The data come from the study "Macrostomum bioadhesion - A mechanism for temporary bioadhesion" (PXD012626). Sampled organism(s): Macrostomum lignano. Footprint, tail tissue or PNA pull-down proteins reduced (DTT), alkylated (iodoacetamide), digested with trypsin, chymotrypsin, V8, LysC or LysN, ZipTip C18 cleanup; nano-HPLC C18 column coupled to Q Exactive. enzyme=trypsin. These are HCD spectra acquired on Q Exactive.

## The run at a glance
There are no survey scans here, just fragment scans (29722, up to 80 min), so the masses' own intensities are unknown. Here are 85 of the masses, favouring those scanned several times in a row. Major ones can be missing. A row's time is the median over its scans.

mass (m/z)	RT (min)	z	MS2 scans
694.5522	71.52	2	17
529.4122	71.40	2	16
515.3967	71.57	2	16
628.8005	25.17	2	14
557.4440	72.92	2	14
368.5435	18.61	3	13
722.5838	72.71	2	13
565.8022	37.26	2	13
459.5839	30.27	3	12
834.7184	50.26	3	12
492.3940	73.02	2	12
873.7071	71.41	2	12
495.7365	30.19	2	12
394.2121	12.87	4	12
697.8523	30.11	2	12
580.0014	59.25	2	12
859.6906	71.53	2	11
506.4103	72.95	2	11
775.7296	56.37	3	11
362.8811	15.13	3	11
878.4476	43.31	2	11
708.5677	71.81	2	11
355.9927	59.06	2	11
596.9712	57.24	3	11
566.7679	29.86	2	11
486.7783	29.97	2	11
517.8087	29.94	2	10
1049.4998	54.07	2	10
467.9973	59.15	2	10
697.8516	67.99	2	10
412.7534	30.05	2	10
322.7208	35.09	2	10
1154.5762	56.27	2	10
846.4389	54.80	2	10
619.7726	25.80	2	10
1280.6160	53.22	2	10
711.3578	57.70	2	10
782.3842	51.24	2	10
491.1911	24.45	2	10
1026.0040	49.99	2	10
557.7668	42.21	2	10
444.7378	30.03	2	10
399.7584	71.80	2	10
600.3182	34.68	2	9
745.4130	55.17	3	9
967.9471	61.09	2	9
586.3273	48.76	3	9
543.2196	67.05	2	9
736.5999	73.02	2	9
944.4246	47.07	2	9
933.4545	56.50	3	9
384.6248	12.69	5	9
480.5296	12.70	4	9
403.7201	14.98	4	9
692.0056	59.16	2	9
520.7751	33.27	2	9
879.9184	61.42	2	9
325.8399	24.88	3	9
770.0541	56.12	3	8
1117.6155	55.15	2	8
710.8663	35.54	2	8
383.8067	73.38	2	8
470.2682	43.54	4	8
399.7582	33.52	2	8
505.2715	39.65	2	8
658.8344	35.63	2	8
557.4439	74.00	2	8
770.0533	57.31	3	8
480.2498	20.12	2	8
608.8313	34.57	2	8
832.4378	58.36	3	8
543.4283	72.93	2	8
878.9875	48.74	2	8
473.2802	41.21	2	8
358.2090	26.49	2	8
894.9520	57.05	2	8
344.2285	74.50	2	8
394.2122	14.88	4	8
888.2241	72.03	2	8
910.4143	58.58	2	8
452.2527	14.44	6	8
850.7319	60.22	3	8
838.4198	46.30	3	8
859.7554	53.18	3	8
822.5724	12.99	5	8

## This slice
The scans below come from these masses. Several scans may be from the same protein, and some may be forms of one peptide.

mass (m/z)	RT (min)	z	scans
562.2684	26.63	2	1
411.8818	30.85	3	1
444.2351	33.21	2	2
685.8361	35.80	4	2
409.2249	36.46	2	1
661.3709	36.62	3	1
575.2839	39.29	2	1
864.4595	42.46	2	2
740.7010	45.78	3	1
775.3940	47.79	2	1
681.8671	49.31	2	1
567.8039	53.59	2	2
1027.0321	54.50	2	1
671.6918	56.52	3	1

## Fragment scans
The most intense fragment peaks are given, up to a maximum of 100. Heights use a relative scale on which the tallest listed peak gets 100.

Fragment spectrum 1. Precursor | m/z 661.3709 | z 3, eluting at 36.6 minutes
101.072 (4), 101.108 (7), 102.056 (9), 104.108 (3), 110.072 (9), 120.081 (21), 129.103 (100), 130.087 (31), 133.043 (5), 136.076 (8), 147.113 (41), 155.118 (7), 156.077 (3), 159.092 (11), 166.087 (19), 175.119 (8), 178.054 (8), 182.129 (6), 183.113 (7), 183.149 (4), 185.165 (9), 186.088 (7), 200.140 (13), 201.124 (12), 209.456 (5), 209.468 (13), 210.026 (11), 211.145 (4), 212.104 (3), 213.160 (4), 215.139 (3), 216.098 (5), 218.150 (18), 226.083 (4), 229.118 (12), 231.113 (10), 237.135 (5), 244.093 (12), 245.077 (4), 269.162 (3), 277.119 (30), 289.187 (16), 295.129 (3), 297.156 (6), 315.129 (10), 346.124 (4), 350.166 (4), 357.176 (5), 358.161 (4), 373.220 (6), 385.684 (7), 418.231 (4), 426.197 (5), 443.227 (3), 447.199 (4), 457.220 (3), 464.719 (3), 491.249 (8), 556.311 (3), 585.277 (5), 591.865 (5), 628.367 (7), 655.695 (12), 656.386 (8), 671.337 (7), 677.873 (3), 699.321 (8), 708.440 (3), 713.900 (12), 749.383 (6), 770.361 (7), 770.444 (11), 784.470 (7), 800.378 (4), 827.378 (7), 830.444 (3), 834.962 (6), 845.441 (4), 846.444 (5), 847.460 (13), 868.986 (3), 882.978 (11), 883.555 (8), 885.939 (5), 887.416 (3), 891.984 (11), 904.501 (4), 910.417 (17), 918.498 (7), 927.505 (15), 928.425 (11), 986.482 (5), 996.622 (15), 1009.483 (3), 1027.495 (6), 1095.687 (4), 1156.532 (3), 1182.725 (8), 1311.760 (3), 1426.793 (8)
Fragment matches: 147.113 = y1, 218.150 = y2, 289.187 = y3, 418.231 = y4, 628.367 = y6, 784.470 = y7, 996.622 = y9, 1095.687 = y10, 1182.725 = y11, 591.865 = y11++, 1311.760 = y12, 656.386 = y12++, 1426.793 = y13, 713.900 = y13++, 770.444 = y14++, 834.962 = y15++, 891.984 = y16++, 927.505 = y17++, 200.140 = b2, 443.227 = b4, 556.311 = b5, 671.337 = b6, 800.378 = b7, 887.416 = b8, 986.482 = b9, 677.873 = b12++, 847.460 = b15++, 882.978 = b16++, 918.498 = b17++, 129.103 = y1-H2O, 130.087 = y1-NH3, 201.124 = y2-NH3, 182.129 = b2-H2O, 183.113 = b2-NH3, 297.156 = b3-NH3, 426.197 = b4-NH3, 101.108 = a1, 655.695 = p-NH3+++, 183.149 = int PI-CO, 185.165 = int VI-CO, 186.088 = int AN, 211.145 = int PI, 213.160 = int VI, 216.098 = int NE-CO, 226.083 = int NE-H2O, 229.118 = int LD, 244.093 = int NE, 245.077 = int DE, 315.129 = int ANE, 357.176 = int NEL, 358.161 = int ELD, 102.056 = imm E
Proposed peptide: KANELDESVIVRPIEAAK (99%)
Source protein: ATP synthase subunit b (A0A1I8IAH4)

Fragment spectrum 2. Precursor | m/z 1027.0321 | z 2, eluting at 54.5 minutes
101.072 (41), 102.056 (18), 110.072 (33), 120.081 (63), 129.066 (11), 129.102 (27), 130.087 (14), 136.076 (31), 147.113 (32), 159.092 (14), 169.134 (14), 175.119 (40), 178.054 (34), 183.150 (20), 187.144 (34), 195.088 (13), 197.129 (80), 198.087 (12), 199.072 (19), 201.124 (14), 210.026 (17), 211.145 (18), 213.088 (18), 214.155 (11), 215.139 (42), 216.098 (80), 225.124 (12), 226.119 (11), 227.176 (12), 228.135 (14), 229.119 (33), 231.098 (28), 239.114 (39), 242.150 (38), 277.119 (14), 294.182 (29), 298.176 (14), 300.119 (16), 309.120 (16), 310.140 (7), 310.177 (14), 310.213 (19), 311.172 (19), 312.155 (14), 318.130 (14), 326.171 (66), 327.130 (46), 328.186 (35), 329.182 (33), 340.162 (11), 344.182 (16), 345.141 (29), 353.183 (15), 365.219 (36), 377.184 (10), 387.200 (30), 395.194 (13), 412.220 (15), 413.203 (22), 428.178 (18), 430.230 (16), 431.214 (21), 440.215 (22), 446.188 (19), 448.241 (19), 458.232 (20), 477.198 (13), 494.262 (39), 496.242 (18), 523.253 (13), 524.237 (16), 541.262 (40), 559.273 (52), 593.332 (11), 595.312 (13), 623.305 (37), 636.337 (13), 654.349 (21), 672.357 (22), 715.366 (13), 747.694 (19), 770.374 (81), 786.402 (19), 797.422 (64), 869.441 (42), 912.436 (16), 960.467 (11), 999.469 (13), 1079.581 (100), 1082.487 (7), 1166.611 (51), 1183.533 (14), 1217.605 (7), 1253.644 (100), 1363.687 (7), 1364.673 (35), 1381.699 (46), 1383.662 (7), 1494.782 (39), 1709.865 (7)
Fragment matches: 147.113 = y1, 294.182 = y2, 365.219 = y3, 494.262 = y4, 623.305 = y5, 770.374 = y6, 869.441 = y7, 1079.581 = y9, 1166.611 = y10, 1253.644 = y11, 1381.699 = y12, 1494.782 = y13, 1709.865 = y15, 215.139 = b2, 344.182 = b3, 431.214 = b4, 559.273 = b5, 672.357 = b6, 129.102 = y1-H2O, 130.087 = y1-NH3, 1363.687 = y12-H2O, 1364.673 = y12-NH3, 197.129 = b2-H2O, 326.171 = b3-H2O, 413.203 = b4-H2O, 541.262 = b5-H2O, 654.349 = b6-H2O, 187.144 = a2, 183.150 = int PI-CO, 198.087 = int SQ-H2O, 211.145 = int PI, 213.088 = int TE-H2O, 214.155 = int QL-CO, 216.098 = int SQ, 231.098 = int TE, 242.150 = int QL, 277.119 = int FE, 298.176 = int SPI, 300.119 = int TES-H2O, 310.213 = int PIV, 311.172 = int SQL-H2O, 318.130 = int TES, 327.130 = int ESQ-H2O, 329.182 = int SQL, 345.141 = int ESQ, 446.188 = int TESQ, 477.198 = int FEEA, 715.366 = int PIVFEE, 101.072 = imm Q, 102.056 = imm E, 120.081 = imm F
Proposed peptide: LTESQLQSSPIVFEEAFK (99%)
Source protein: a variant or close relative of ATP synthase subunit b (A0A1I8IAH4)

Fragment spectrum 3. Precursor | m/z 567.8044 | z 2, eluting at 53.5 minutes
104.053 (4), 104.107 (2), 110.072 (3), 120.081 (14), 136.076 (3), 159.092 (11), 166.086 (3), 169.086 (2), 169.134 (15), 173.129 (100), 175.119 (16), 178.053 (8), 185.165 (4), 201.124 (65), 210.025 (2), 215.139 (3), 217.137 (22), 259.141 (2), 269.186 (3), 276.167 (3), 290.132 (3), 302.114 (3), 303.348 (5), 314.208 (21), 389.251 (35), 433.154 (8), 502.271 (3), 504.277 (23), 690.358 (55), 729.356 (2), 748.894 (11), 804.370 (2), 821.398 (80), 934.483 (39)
Fragment matches: 175.119 = y1, 276.167 = y2, 389.251 = y3, 504.277 = y4, 690.358 = y5, 821.398 = y6, 934.483 = y7, 201.124 = b2, 314.208 = b3, 259.141 = y2-NH3, 804.370 = y6-NH3, 173.129 = a2, 215.139 = int LT, 302.114 = int WD, 433.154 = int MWD, 104.053 = imm M, 159.092 = imm W
Proposed peptide: SLIMWDLTR (99%)
Source protein: Small ribosomal subunit protein RACK1 (A0A1I8G4W9)

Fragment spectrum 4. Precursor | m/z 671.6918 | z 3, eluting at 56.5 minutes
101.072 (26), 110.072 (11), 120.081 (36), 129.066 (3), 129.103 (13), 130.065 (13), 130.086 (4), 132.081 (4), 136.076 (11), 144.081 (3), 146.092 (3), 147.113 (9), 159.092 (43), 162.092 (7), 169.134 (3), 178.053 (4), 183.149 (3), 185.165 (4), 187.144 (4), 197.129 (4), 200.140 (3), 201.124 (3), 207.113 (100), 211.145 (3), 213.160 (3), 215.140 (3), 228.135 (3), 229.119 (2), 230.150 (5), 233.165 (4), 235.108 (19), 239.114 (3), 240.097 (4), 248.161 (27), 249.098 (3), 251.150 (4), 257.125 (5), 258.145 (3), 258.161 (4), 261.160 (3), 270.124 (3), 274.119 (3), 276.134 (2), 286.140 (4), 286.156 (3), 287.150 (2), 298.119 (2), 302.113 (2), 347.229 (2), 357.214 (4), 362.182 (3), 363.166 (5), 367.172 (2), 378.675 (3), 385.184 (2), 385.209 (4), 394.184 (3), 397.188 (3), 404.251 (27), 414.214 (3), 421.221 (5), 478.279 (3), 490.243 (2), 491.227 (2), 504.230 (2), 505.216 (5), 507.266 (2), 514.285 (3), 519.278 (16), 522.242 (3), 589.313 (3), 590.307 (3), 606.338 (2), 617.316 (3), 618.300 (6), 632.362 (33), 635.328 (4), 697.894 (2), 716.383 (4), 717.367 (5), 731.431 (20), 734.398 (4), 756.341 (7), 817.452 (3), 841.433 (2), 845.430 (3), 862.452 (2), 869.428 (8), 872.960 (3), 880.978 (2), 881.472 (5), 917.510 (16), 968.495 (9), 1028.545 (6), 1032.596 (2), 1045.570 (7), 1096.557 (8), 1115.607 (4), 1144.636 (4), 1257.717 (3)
Fragment matches: 147.113 = y1, 248.161 = y2, 347.229 = y3, 404.251 = y4, 519.278 = y5, 632.362 = y6, 731.431 = y7, 917.510 = y8, 1045.570 = y9, 1144.636 = y10, 1257.717 = y11, 697.894 = y12++, 235.108 = b2, 363.166 = b3, 491.227 = b4, 756.341 = b6, 378.675 = b6++, 869.428 = b7, 968.495 = b8, 1096.557 = b9, 129.103 = y1-H2O, 130.086 = y1-NH3, 230.150 = y2-H2O, 357.214 = y7-H2O++, 1028.545 = y9-NH3, 514.285 = y9-H2O++, 880.978 = y15-H2O++, 881.472 = y15-NH3++, 207.113 = a2, 841.433 = a7, 185.165 = int LV-CO, 200.140 = int VQ-CO, 201.124 = int VT, 213.160 = int LV, 228.135 = int VQ, 229.119 = int LD, 251.150 = int HL, 257.125 = int QQ, 258.145 = int GVT, 258.161 = int WV-CO, 276.134 = int FQ, 286.140 = int LDG, 286.156 = int WV, 385.184 = int QQQ, 385.209 = int VLDG, 394.184 = int QQH, 414.214 = int VQW, 478.279 = int QHLV, 507.266 = int QQHL, 522.242 = int QQQH, 101.072 = imm Q, 110.072 = imm H, 120.081 = imm F, 159.092 = imm W
Proposed peptide: SFQQQHLVQWVLDGVTK (99%)
Source protein: ATP synthase subunit b (A0A1I8IAH4)

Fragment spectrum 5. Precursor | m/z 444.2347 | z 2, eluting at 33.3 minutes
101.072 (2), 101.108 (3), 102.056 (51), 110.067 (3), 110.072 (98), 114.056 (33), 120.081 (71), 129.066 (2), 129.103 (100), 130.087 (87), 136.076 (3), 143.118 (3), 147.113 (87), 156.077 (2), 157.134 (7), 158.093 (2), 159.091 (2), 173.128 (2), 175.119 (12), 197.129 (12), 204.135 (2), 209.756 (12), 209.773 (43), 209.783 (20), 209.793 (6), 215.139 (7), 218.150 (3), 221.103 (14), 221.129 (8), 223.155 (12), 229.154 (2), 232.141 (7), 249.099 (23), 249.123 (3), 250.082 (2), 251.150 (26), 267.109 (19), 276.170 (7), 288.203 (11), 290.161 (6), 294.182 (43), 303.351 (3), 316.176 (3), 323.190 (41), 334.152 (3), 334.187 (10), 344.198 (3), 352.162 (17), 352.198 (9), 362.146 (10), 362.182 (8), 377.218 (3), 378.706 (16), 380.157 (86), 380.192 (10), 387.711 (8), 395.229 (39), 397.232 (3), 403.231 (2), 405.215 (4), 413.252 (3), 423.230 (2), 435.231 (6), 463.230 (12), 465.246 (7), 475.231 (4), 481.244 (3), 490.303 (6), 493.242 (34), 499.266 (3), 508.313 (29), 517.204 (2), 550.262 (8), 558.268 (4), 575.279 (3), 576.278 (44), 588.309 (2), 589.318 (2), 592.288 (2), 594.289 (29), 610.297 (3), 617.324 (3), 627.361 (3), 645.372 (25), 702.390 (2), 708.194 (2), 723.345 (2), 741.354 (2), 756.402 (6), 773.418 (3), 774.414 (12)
Fragment matches: 147.113 = y1, 294.182 = y2, 395.229 = y3, 508.313 = y4, 645.372 = y5, 323.190 = y5++, 774.414 = y6, 387.711 = y6++, 114.056 = b1, 380.157 = b3, 493.242 = b4, 594.289 = b5, 741.354 = b6, 129.103 = y1-H2O, 130.087 = y1-NH3, 276.170 = y2-H2O, 377.218 = y3-H2O, 490.303 = y4-H2O, 627.361 = y5-H2O, 756.402 = y6-H2O, 378.706 = y6-H2O++, 362.146 = b3-H2O, 475.231 = b4-H2O, 576.278 = b5-H2O, 723.345 = b6-H2O, 352.162 = a3, 465.246 = a4, 435.231 = p-H2O++, 197.129 = int LT-H2O, 215.139 = int LT, 221.129 = int TF-CO, 223.155 = int HL-CO, 249.099 = int EH-H2O, 249.123 = int TF, 251.150 = int HL, 267.109 = int EH, 334.187 = int HLT-H2O, 352.198 = int HLT, 362.182 = int EHL-H2O, 380.192 = int EHL, 481.244 = int EHLT, 499.266 = int HLTF, 101.108 = imm K, 102.056 = imm E, 110.072 = imm H, 120.081 = imm F
Proposed peptide: [+42.0106]-AEHLTFK (99%)
Source protein: Small ribosomal subunit protein RACK1 (A0A1I8G4W9)

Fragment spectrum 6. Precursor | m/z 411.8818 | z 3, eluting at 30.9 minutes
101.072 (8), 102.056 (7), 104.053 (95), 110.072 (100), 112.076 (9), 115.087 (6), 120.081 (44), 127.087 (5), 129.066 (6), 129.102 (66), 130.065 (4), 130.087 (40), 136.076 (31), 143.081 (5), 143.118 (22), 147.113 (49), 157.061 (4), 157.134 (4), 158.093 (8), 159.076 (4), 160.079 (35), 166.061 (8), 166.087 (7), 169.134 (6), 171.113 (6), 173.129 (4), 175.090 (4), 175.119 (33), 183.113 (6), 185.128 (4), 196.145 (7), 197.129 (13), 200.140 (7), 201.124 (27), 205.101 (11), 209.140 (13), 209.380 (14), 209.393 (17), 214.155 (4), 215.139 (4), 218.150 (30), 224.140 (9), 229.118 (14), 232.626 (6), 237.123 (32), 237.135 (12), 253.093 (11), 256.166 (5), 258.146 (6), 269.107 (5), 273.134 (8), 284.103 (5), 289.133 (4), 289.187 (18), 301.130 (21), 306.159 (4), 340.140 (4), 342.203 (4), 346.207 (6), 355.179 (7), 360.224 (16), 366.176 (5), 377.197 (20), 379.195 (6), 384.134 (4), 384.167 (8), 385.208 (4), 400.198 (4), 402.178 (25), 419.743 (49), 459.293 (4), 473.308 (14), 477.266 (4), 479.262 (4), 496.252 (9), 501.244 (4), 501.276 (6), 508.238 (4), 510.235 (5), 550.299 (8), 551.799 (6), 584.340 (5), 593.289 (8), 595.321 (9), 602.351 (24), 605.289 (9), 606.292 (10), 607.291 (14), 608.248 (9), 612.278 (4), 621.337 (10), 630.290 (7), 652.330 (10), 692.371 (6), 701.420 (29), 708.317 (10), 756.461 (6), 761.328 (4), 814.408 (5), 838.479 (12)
Fragment matches: 147.113 = y1, 218.150 = y2, 289.187 = y3, 360.224 = y4, 473.308 = y5, 602.351 = y6, 701.420 = y7, 838.479 = y8, 419.743 = y8++, 501.276 = y9++, 551.799 = y10++, 761.328 = b6, 129.102 = y1-H2O, 130.087 = y1-NH3, 200.140 = y2-H2O, 201.124 = y2-NH3, 584.340 = y6-H2O, 205.101 = a2, 115.087 = int AA-CO, 143.081 = int AA, 157.134 = int LA-CO, 185.128 = int LA, 209.140 = int HV-CO, 229.118 = int VE, 237.135 = int HV, 256.166 = int LAA, 273.134 = int YH-CO, 301.130 = int YH, 342.203 = int VEL, 366.176 = int HVE, 384.167 = int TYH-H2O, 385.208 = int ELAA, 400.198 = int YHV, 402.178 = int TYH, 479.262 = int HVEL, 501.244 = int TYHV, 102.056 = imm E, 104.053 = imm M, 110.072 = imm H, 136.076 = imm Y
Proposed peptide: MTYHVELAAAK (99%)
Source protein: ATP synthase subunit b (A0A1I8IAH4)

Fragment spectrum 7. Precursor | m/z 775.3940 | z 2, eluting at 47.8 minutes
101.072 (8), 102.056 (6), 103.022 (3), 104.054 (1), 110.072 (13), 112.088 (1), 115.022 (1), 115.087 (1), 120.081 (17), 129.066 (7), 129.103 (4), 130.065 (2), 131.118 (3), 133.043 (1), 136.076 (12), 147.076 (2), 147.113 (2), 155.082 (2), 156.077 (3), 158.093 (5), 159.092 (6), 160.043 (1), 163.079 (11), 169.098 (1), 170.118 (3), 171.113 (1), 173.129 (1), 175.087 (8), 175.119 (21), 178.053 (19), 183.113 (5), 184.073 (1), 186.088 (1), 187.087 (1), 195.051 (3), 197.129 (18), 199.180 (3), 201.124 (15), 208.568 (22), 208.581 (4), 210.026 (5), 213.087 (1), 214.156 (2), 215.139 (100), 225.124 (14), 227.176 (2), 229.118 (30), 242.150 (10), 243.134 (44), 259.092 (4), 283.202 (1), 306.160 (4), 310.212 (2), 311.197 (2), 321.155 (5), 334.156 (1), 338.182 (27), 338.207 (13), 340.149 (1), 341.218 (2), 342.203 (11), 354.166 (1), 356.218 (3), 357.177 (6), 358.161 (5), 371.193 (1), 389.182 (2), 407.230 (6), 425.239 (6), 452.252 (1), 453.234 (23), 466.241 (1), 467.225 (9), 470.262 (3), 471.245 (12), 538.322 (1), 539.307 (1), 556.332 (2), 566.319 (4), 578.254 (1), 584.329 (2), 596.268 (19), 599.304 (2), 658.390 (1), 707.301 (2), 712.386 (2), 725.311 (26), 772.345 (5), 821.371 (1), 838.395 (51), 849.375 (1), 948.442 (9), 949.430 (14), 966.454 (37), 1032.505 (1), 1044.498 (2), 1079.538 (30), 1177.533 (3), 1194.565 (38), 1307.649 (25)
Fragment matches: 175.119 = y1, 338.182 = y2, 467.225 = y3, 596.268 = y4, 725.311 = y5, 838.395 = y6, 966.454 = y7, 1079.538 = y8, 1194.565 = y9, 1307.649 = y10, 243.134 = b2, 356.218 = b3, 471.245 = b4, 584.329 = b5, 712.386 = b6, 158.093 = y1-NH3, 321.155 = y2-NH3, 578.254 = y4-H2O, 707.301 = y5-H2O, 821.371 = y6-NH3, 948.442 = y7-H2O, 949.430 = y7-NH3, 1177.533 = y9-NH3, 225.124 = b2-H2O, 338.207 = b3-H2O, 453.234 = b4-H2O, 566.319 = b5-H2O, 102.056 = a1, 215.139 = a2, 556.332 = a5, 199.180 = int IL-CO, 201.124 = int LD-CO, 214.156 = int LQ-CO, 227.176 = int IL, 229.118 = int LD, 242.150 = int LQ, 259.092 = int EE, 342.203 = int ILD, 357.177 = int DLQ, 371.193 = int QLE, 470.262 = int LDLQ, 101.072 = imm Q, 112.088 = imm R-NH3, 136.076 = imm Y
Proposed peptide: EILDLQLEEEYR (99%)
Source protein: ATP synthase subunit b (A0A1I8IAH4)

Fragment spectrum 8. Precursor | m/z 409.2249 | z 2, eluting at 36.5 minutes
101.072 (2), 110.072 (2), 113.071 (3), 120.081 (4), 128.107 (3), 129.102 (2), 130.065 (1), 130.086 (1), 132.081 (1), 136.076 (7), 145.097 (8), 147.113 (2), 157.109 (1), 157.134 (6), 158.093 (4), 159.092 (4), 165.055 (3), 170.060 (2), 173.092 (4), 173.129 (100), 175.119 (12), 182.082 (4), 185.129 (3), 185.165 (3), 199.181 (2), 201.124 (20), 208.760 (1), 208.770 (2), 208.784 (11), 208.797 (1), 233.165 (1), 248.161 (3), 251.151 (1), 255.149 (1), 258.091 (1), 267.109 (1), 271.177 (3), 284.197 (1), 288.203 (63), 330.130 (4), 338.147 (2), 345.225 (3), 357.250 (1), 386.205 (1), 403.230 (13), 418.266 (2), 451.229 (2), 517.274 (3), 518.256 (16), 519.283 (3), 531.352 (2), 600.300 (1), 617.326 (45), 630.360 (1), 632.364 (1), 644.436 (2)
Fragment matches: 175.119 = y1, 288.203 = y2, 403.230 = y3, 518.256 = y4, 617.326 = y5, 201.124 = b2, 157.109 = y1-H2O, 158.093 = y1-NH3, 271.177 = y2-NH3, 386.205 = y3-NH3, 600.300 = y5-NH3, 173.129 = a2, 330.130 = int VDD
Proposed peptide: SLVDDLR (99%)
Source protein: Small ribosomal subunit protein RACK1 (A0A1I8G4W9)

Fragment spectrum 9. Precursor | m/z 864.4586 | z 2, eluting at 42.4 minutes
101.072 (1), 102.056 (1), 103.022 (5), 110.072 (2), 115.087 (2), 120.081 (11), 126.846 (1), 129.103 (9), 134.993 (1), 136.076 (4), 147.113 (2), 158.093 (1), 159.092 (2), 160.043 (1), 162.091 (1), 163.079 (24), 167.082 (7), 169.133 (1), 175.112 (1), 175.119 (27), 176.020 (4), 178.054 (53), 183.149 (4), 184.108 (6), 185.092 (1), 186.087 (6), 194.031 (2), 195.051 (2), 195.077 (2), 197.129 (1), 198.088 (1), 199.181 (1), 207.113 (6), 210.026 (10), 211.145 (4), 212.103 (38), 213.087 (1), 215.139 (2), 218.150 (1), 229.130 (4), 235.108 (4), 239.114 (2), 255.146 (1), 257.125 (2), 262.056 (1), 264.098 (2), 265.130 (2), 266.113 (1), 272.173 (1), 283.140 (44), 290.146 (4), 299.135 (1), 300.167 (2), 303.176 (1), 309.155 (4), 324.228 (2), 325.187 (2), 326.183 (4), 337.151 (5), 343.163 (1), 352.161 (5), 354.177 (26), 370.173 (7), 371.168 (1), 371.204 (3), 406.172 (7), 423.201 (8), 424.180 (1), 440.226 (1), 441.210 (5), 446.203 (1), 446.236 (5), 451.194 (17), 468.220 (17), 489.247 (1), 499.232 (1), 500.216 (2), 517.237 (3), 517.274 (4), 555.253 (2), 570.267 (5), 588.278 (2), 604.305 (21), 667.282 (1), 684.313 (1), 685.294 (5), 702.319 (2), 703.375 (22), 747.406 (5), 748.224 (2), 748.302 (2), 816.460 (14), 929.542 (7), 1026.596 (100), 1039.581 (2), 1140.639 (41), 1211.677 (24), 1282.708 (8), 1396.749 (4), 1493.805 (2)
Fragment matches: 175.119 = y1, 290.146 = y2, 446.236 = y4, 517.274 = y5, 604.305 = y6, 703.375 = y7, 816.460 = y8, 929.542 = y9, 1026.596 = y10, 1140.639 = y11, 1211.677 = y12, 1282.708 = y13, 1396.749 = y14, 1493.805 = y15, 747.406 = y15++, 235.108 = b2, 446.203 = b4, 517.237 = b5, 588.278 = b6, 702.319 = b7, 158.093 = y1-NH3, 371.204 = y3-H2O, 499.232 = b5-H2O, 500.216 = b5-NH3, 570.267 = b6-H2O, 684.313 = b7-H2O, 685.294 = b7-NH3, 207.113 = a2, 489.247 = a5, 167.082 = int SP-H2O, 183.149 = int PI-CO, 184.108 = int PN-CO, 185.092 = int SP, 186.087 = int NA, 211.145 = int PI, 212.103 = int PN, 257.125 = int NAA, 283.140 = int PNA, 299.135 = int SPN, 324.228 = int PII, 325.187 = int NPI, 343.163 = int AGVD, 354.177 = int PNAA, 370.173 = int SPNA, 371.168 = int NAAN, 468.220 = int PNAAN, 120.081 = imm F
Proposed peptide: FSPNAANPIIVSAGVDR (99%)
Source protein: Small ribosomal subunit protein RACK1 (A0A1I8G4W9)

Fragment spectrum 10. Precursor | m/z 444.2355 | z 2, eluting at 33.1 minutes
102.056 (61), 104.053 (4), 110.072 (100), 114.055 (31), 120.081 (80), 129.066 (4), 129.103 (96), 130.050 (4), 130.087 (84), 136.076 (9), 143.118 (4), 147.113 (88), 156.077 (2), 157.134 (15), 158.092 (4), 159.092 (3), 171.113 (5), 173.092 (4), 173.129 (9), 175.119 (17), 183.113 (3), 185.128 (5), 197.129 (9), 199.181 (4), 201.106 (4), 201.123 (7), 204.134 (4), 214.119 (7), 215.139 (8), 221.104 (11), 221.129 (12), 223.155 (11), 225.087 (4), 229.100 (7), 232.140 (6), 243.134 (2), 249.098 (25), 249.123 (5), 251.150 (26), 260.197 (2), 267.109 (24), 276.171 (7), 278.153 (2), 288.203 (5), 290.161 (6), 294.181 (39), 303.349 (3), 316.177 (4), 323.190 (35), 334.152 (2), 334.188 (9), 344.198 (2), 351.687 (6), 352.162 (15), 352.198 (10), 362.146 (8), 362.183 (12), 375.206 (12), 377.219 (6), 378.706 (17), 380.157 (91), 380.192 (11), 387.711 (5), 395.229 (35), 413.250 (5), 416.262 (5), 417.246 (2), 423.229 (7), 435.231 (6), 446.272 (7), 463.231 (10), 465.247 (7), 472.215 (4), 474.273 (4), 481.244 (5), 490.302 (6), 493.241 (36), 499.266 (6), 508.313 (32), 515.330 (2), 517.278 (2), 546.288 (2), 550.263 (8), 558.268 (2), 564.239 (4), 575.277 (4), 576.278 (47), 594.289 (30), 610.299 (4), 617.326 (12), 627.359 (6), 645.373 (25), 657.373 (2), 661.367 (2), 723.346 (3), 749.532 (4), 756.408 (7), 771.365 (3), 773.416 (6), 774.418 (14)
The same precursor as scan 5 and at about the same time. Recurring here: that scan's y1, y2, y3, y4, y5, y5++, y6 and y6++.
Fragment matches: 147.113 = y1, 294.181 = y2, 395.229 = y3, 508.313 = y4, 645.373 = y5, 323.190 = y5++, 774.418 = y6, 387.711 = y6++, 114.055 = b1, 380.157 = b3, 493.241 = b4, 594.289 = b5, 129.103 = y1-H2O, 130.087 = y1-NH3, 276.171 = y2-H2O, 377.219 = y3-H2O, 490.302 = y4-H2O, 627.359 = y5-H2O, 756.408 = y6-H2O, 378.706 = y6-H2O++, 225.087 = b2-H2O, 362.146 = b3-H2O, 576.278 = b5-H2O, 723.346 = b6-H2O, 352.162 = a3, 465.247 = a4, 435.231 = p-H2O++, 197.129 = int LT-H2O, 215.139 = int LT, 221.129 = int TF-CO, 223.155 = int HL-CO, 249.098 = int EH-H2O, 249.123 = int TF, 251.150 = int HL, 267.109 = int EH, 334.188 = int HLT-H2O, 352.198 = int HLT, 362.183 = int EHL-H2O, 380.192 = int EHL, 481.244 = int EHLT, 499.266 = int HLTF, 102.056 = imm E, 110.072 = imm H, 120.081 = imm F
Proposed peptide: [+42.0106]-AEHLTFK (99%)
Source protein: Small ribosomal subunit protein RACK1 (A0A1I8G4W9)

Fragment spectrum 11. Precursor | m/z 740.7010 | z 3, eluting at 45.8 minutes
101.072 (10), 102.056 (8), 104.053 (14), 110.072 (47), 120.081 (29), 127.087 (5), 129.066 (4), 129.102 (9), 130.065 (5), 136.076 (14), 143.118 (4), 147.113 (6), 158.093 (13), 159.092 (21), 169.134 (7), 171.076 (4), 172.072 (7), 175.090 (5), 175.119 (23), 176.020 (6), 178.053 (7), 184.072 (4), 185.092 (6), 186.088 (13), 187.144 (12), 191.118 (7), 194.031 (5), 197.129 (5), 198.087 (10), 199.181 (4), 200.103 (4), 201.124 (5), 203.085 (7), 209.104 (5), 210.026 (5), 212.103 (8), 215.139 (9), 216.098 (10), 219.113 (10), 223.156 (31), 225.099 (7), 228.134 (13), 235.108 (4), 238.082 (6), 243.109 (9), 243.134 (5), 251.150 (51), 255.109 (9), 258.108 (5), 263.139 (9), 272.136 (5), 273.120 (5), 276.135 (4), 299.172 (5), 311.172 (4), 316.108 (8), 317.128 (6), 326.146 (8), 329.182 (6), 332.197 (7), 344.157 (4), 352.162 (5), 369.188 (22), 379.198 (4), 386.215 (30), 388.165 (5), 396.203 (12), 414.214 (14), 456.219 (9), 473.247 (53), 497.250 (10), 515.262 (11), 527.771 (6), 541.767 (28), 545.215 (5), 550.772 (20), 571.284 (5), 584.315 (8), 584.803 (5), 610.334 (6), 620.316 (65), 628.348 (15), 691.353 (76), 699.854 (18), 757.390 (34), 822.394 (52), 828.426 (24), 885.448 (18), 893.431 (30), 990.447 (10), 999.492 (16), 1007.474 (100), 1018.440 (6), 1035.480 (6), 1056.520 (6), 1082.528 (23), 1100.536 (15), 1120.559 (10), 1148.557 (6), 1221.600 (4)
Fragment matches: 175.119 = y1, 386.215 = y3, 473.247 = y4, 620.316 = y5, 691.353 = y6, 822.394 = y7, 893.431 = y8, 1007.474 = y9, 1120.559 = y10, 1221.600 = y11, 251.150 = b2, 414.214 = b3, 515.262 = b4, 628.348 = b5, 757.390 = b6, 379.198 = b6++, 828.426 = b7, 885.448 = b8, 999.492 = b9, 1100.536 = b10, 550.772 = b10++, 699.854 = b13++, 158.093 = y1-NH3, 272.136 = y2-NH3, 369.188 = y3-NH3, 456.219 = y4-NH3, 990.447 = y9-NH3, 396.203 = b3-H2O, 497.250 = b4-H2O, 610.334 = b5-H2O, 1082.528 = b10-H2O, 541.767 = b10-H2O++, 223.156 = a2, 101.072 = int AG-CO, 129.066 = int AG, 172.072 = int GN, 175.090 = int AM-CO, 185.092 = int SP, 186.088 = int NA, 187.144 = int TL-CO, 191.118 = int AF-CO, 197.129 = int TL-H2O, 198.087 = int NT-H2O, 203.085 = int AM, 212.103 = int PN, 215.139 = int TL, 216.098 = int NT, 219.113 = int AF, 228.134 = int IN, 235.108 = int FS, 243.109 = int AGN, 243.134 = int LE, 255.109 = int GNT-H2O, 258.108 = int EAG, 273.120 = int GNT, 299.172 = int INA, 311.172 = int NTI-H2O, 317.128 = int NAM, 329.182 = int NTI, 344.157 = int AGNT, 388.165 = int NAMA, 102.056 = imm E, 104.053 = imm M, 110.072 = imm H, 120.081 = imm F, 136.076 = imm Y
Proposed peptide: HLYTLEAGNTINAMAFSPNR (99%)
Source protein: Small ribosomal subunit protein RACK1 (A0A1I8G4W9)

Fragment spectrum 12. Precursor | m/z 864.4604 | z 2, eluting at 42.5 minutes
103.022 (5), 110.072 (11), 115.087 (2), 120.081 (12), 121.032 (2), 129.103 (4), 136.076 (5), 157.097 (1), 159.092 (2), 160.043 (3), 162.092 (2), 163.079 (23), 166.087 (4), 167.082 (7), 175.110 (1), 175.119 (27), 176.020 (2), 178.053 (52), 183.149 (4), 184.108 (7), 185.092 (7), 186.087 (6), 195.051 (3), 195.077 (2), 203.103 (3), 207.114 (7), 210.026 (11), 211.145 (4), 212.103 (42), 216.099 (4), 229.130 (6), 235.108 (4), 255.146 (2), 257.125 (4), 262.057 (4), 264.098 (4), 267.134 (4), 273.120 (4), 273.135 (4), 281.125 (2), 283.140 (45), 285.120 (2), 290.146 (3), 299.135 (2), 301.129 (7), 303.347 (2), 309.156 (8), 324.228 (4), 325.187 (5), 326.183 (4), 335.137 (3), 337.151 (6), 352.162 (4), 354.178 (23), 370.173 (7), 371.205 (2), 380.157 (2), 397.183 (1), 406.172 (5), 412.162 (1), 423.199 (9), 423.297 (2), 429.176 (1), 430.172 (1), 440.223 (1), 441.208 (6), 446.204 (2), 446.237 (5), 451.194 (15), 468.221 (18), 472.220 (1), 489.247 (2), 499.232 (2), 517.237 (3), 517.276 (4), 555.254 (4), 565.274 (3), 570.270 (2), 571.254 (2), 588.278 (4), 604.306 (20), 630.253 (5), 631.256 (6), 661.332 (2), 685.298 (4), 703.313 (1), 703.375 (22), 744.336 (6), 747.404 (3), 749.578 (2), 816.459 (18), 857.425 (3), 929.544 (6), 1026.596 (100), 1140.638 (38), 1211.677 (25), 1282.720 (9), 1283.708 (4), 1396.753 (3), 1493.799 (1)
Same precursor as scan 9 and at about the same time. Shared peaks include that scan's y9, y10, y11, y12, y13, y14, y15 and y15++.
Fragment matches: 175.119 = y1, 290.146 = y2, 446.237 = y4, 517.276 = y5, 604.306 = y6, 703.375 = y7, 816.459 = y8, 929.544 = y9, 1026.596 = y10, 1140.638 = y11, 1211.677 = y12, 1282.720 = y13, 1396.753 = y14, 1493.799 = y15, 747.404 = y15++, 235.108 = b2, 446.204 = b4, 517.237 = b5, 588.278 = b6, 273.120 = y2-NH3, 371.205 = y3-H2O, 429.176 = b4-NH3, 499.232 = b5-H2O, 570.270 = b6-H2O, 571.254 = b6-NH3, 685.298 = b7-NH3, 207.114 = a2, 489.247 = a5, 129.103 = int GV-CO, 157.097 = int GV, 167.082 = int SP-H2O, 183.149 = int PI-CO, 184.108 = int PN-CO, 185.092 = int SP, 186.087 = int NA, 211.145 = int PI, 212.103 = int PN, 216.099 = int SAG, 257.125 = int NAA, 281.125 = int SPN-H2O, 283.140 = int PNA, 299.135 = int SPN, 324.228 = int PII, 325.187 = int NPI, 354.178 = int PNAA, 370.173 = int SPNA, 423.297 = int PIIV, 468.221 = int PNAAN, 565.274 = int PNAANP, 120.081 = imm F
Proposed peptide: FSPNAANPIIVSAGVDR (99%)
Source protein: Small ribosomal subunit protein RACK1 (A0A1I8G4W9)

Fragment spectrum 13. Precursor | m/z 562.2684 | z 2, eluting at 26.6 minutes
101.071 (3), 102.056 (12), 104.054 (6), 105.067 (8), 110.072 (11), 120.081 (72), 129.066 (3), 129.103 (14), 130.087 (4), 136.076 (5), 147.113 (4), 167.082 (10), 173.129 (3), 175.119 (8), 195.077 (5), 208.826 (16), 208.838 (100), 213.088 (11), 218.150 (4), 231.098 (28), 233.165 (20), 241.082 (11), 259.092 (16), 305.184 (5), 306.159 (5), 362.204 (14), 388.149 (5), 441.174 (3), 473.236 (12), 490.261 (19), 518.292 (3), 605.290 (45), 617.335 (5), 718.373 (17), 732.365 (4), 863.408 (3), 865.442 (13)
Fragment matches: 147.113 = y1, 218.150 = y2, 305.184 = y3, 362.204 = y4, 490.261 = y5, 605.290 = y6, 718.373 = y7, 865.442 = y8, 259.092 = b2, 129.103 = y1-H2O, 130.087 = y1-NH3, 473.236 = y5-NH3, 241.082 = b2-H2O, 388.149 = b3-H2O, 102.056 = a1, 231.098 = a2, 101.071 = imm Q, 120.081 = imm F
Proposed peptide: EEFIDQGSAK (99%)
Source protein: ATP synthase subunit b (A0A1I8IAH4)

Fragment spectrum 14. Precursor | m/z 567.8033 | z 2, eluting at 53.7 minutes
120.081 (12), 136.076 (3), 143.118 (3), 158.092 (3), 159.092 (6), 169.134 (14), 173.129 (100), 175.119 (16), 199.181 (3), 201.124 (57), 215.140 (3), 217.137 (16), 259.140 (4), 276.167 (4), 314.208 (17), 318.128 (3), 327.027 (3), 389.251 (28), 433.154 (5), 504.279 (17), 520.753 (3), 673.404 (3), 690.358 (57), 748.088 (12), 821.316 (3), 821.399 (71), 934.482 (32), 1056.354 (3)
Same precursor as scan 3 and at about the same time. The peaks in common include scan 3's b3, y1, y2, y3, y4, y5, y6 and y7.
Fragment matches: 175.119 = y1, 276.167 = y2, 389.251 = y3, 504.279 = y4, 690.358 = y5, 821.399 = y6, 934.482 = y7, 201.124 = b2, 314.208 = b3, 158.092 = y1-NH3, 259.140 = y2-NH3, 173.129 = a2, 215.140 = int LT, 318.128 = int MW, 433.154 = int MWD, 159.092 = imm W
Proposed peptide: SLIMWDLTR (99%)
Source protein: Small ribosomal subunit protein RACK1 (A0A1I8G4W9)

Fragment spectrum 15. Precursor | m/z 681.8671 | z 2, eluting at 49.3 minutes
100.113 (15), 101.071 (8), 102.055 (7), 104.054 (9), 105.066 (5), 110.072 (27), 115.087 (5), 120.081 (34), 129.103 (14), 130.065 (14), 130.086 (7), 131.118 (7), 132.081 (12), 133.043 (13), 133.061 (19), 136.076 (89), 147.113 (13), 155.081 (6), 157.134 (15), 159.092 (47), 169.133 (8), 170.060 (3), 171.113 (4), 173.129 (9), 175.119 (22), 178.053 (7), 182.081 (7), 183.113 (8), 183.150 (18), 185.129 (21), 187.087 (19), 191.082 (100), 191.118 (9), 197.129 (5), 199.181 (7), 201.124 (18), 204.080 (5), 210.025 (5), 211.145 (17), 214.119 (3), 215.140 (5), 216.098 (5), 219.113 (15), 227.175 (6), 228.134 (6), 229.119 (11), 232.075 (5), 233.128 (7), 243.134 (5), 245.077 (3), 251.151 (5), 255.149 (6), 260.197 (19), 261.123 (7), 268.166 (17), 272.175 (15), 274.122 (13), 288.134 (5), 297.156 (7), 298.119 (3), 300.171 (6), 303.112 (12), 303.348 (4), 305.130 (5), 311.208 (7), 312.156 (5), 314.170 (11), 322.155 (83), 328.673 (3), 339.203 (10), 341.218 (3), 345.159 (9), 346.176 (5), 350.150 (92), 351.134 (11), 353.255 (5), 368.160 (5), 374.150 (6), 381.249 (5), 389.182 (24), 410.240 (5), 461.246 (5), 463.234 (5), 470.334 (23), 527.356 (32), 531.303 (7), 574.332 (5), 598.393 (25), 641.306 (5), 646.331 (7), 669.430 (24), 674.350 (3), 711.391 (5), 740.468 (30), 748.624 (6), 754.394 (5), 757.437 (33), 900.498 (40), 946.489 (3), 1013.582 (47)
Fragment matches: 147.113 = y1, 260.197 = y2, 470.334 = y4, 527.356 = y5, 598.393 = y6, 669.430 = y7, 740.468 = y8, 900.498 = y9, 1013.582 = y10, 350.150 = b2, 463.234 = b3, 129.103 = y1-H2O, 130.086 = y1-NH3, 322.155 = a2, 214.119 = int AAA, 268.166 = int GPI, 297.156 = int AAGP, 303.112 = int C[+57.0215]AA, 339.203 = int AGPI, 345.159 = int LC[+57.0215]A, 374.150 = int C[+57.0215]AAA, 381.249 = int GPII, 133.043 = imm C(cam), 136.076 = imm Y, 159.092 = imm W
Proposed peptide: YWLC[+57.0215]AAAGPIIK (99%)
Source protein: Small ribosomal subunit protein RACK1 (A0A1I8G4W9)

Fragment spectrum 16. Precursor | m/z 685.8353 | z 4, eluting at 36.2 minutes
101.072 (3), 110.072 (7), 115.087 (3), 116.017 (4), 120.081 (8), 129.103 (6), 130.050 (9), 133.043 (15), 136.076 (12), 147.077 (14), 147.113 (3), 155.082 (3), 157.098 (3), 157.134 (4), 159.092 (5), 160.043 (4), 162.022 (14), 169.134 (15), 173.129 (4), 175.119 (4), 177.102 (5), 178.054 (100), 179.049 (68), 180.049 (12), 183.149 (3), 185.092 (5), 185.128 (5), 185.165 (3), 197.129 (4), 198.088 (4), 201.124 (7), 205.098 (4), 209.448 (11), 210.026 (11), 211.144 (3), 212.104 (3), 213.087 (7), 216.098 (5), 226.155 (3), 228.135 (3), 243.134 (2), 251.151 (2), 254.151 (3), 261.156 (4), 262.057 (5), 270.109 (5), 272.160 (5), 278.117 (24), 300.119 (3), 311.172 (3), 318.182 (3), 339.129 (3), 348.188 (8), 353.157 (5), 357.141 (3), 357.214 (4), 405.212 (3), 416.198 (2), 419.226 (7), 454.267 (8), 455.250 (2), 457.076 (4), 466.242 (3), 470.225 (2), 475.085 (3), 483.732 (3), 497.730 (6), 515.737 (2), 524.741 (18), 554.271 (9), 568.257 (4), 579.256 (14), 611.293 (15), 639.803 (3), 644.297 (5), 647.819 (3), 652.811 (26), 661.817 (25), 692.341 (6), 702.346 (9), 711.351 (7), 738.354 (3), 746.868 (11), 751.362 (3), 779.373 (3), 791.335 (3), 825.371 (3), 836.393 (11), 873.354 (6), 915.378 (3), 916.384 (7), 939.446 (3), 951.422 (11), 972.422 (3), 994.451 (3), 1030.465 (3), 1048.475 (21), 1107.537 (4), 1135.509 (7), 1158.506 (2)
Fragment matches: 147.113 = y1, 261.156 = y3, 348.188 = y4, 419.226 = y5, 579.256 = y6, 692.341 = y7, 779.373 = y8, 836.393 = y9, 951.422 = y10, 1048.475 = y11, 524.741 = y11++, 1135.509 = y12, 568.257 = y12++, 216.098 = b2, 353.157 = b3, 466.242 = b4, 416.198 = b8++, 994.451 = b9, 497.730 = b9++, 1107.537 = b10, 554.271 = b10++, 611.293 = b11++, 661.817 = b12++, 711.351 = b13++, 746.868 = b14++, 129.103 = y1-H2O, 1030.465 = y11-H2O, 515.737 = y11-H2O++, 198.088 = b2-H2O, 652.811 = b12-H2O++, 702.346 = b13-H2O++, 738.354 = b14-NH3++, 254.151 = int TVA-H2O, 270.109 = int PDG, 272.160 = int TVA, 300.119 = int SPD, 357.141 = int SPDG, 470.225 = int PDGSL, 110.072 = imm H, 133.043 = imm C(cam), 136.076 = imm Y
Proposed peptide: TNHIGHNGYLNTVAISPDGSLC[+57.0215]ASGGK (99%)
Source protein: Small ribosomal subunit protein RACK1 (A0A1I8G4W9)

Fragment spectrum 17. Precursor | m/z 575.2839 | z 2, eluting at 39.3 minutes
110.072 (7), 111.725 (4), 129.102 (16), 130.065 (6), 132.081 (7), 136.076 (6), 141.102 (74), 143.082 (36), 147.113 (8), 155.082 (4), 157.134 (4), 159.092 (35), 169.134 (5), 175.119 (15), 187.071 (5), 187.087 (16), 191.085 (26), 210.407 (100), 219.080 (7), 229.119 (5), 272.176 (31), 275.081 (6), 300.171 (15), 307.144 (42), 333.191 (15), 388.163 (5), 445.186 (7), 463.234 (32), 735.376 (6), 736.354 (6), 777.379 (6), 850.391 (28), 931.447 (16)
Fragment matches: 147.113 = y1, 307.144 = y2, 463.234 = y4, 736.354 = y6, 850.391 = y7, 300.171 = b2, 129.102 = y1-H2O, 272.176 = a2, 388.163 = int NC[+57.0215]L, 445.186 = int NC[+57.0215]LG, 159.092 = imm W
Proposed peptide: LWNC[+57.0215]LGVC[+57.0215]K (80%)
Source protein: Small ribosomal subunit protein RACK1 (A0A1I8G4W9), if the peptide is right

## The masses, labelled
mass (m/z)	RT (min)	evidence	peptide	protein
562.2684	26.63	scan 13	EEFIDQGSAK	ATP synthase subunit b (A0A1I8IAH4)
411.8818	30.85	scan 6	MTYHVELAAAK	ATP synthase subunit b (A0A1I8IAH4)
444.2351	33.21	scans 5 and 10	[+42.0106]-AEHLTFK	Small ribosomal subunit protein RACK1 (A0A1I8G4W9)
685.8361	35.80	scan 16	TNHIGHNGYLNTVAISPDGSLC[+57.0215]ASGGK	Small ribosomal subunit protein RACK1 (A0A1I8G4W9)
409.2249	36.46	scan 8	SLVDDLR	Small ribosomal subunit protein RACK1 (A0A1I8G4W9)
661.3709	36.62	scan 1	KANELDESVIVRPIEAAK	ATP synthase subunit b (A0A1I8IAH4)
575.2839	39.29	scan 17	LWNC[+57.0215]LGVC[+57.0215]K (uncertain)	Small ribosomal subunit protein RACK1 (A0A1I8G4W9), if the peptide is right
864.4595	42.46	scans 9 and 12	FSPNAANPIIVSAGVDR	Small ribosomal subunit protein RACK1 (A0A1I8G4W9)
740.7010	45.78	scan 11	HLYTLEAGNTINAMAFSPNR	Small ribosomal subunit protein RACK1 (A0A1I8G4W9)
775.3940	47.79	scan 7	EILDLQLEEEYR	ATP synthase subunit b (A0A1I8IAH4)
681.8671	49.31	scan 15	YWLC[+57.0215]AAAGPIIK	Small ribosomal subunit protein RACK1 (A0A1I8G4W9)
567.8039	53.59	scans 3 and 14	SLIMWDLTR	Small ribosomal subunit protein RACK1 (A0A1I8G4W9)
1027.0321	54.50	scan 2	LTESQLQSSPIVFEEAFK	a variant or close relative of ATP synthase subunit b (A0A1I8IAH4)
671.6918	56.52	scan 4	SFQQQHLVQWVLDGVTK	ATP synthase subunit b (A0A1I8IAH4)

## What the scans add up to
- Scans 1, 2, 4, 6, 7 and 13: 6 peptides of ATP synthase subunit b (A0A1I8IAH4) or of its close relatives.
- Scans 3, 5, 8, 9, 10, 11, 12, 14, 15 and 16: 7 peptides of Small ribosomal subunit protein RACK1 (A0A1I8G4W9). These scans cover residues 2-8, 39-47, 155-171, 185-211, 225-256 and 264-270 of its 319 residues. Scan 17 may belong here too.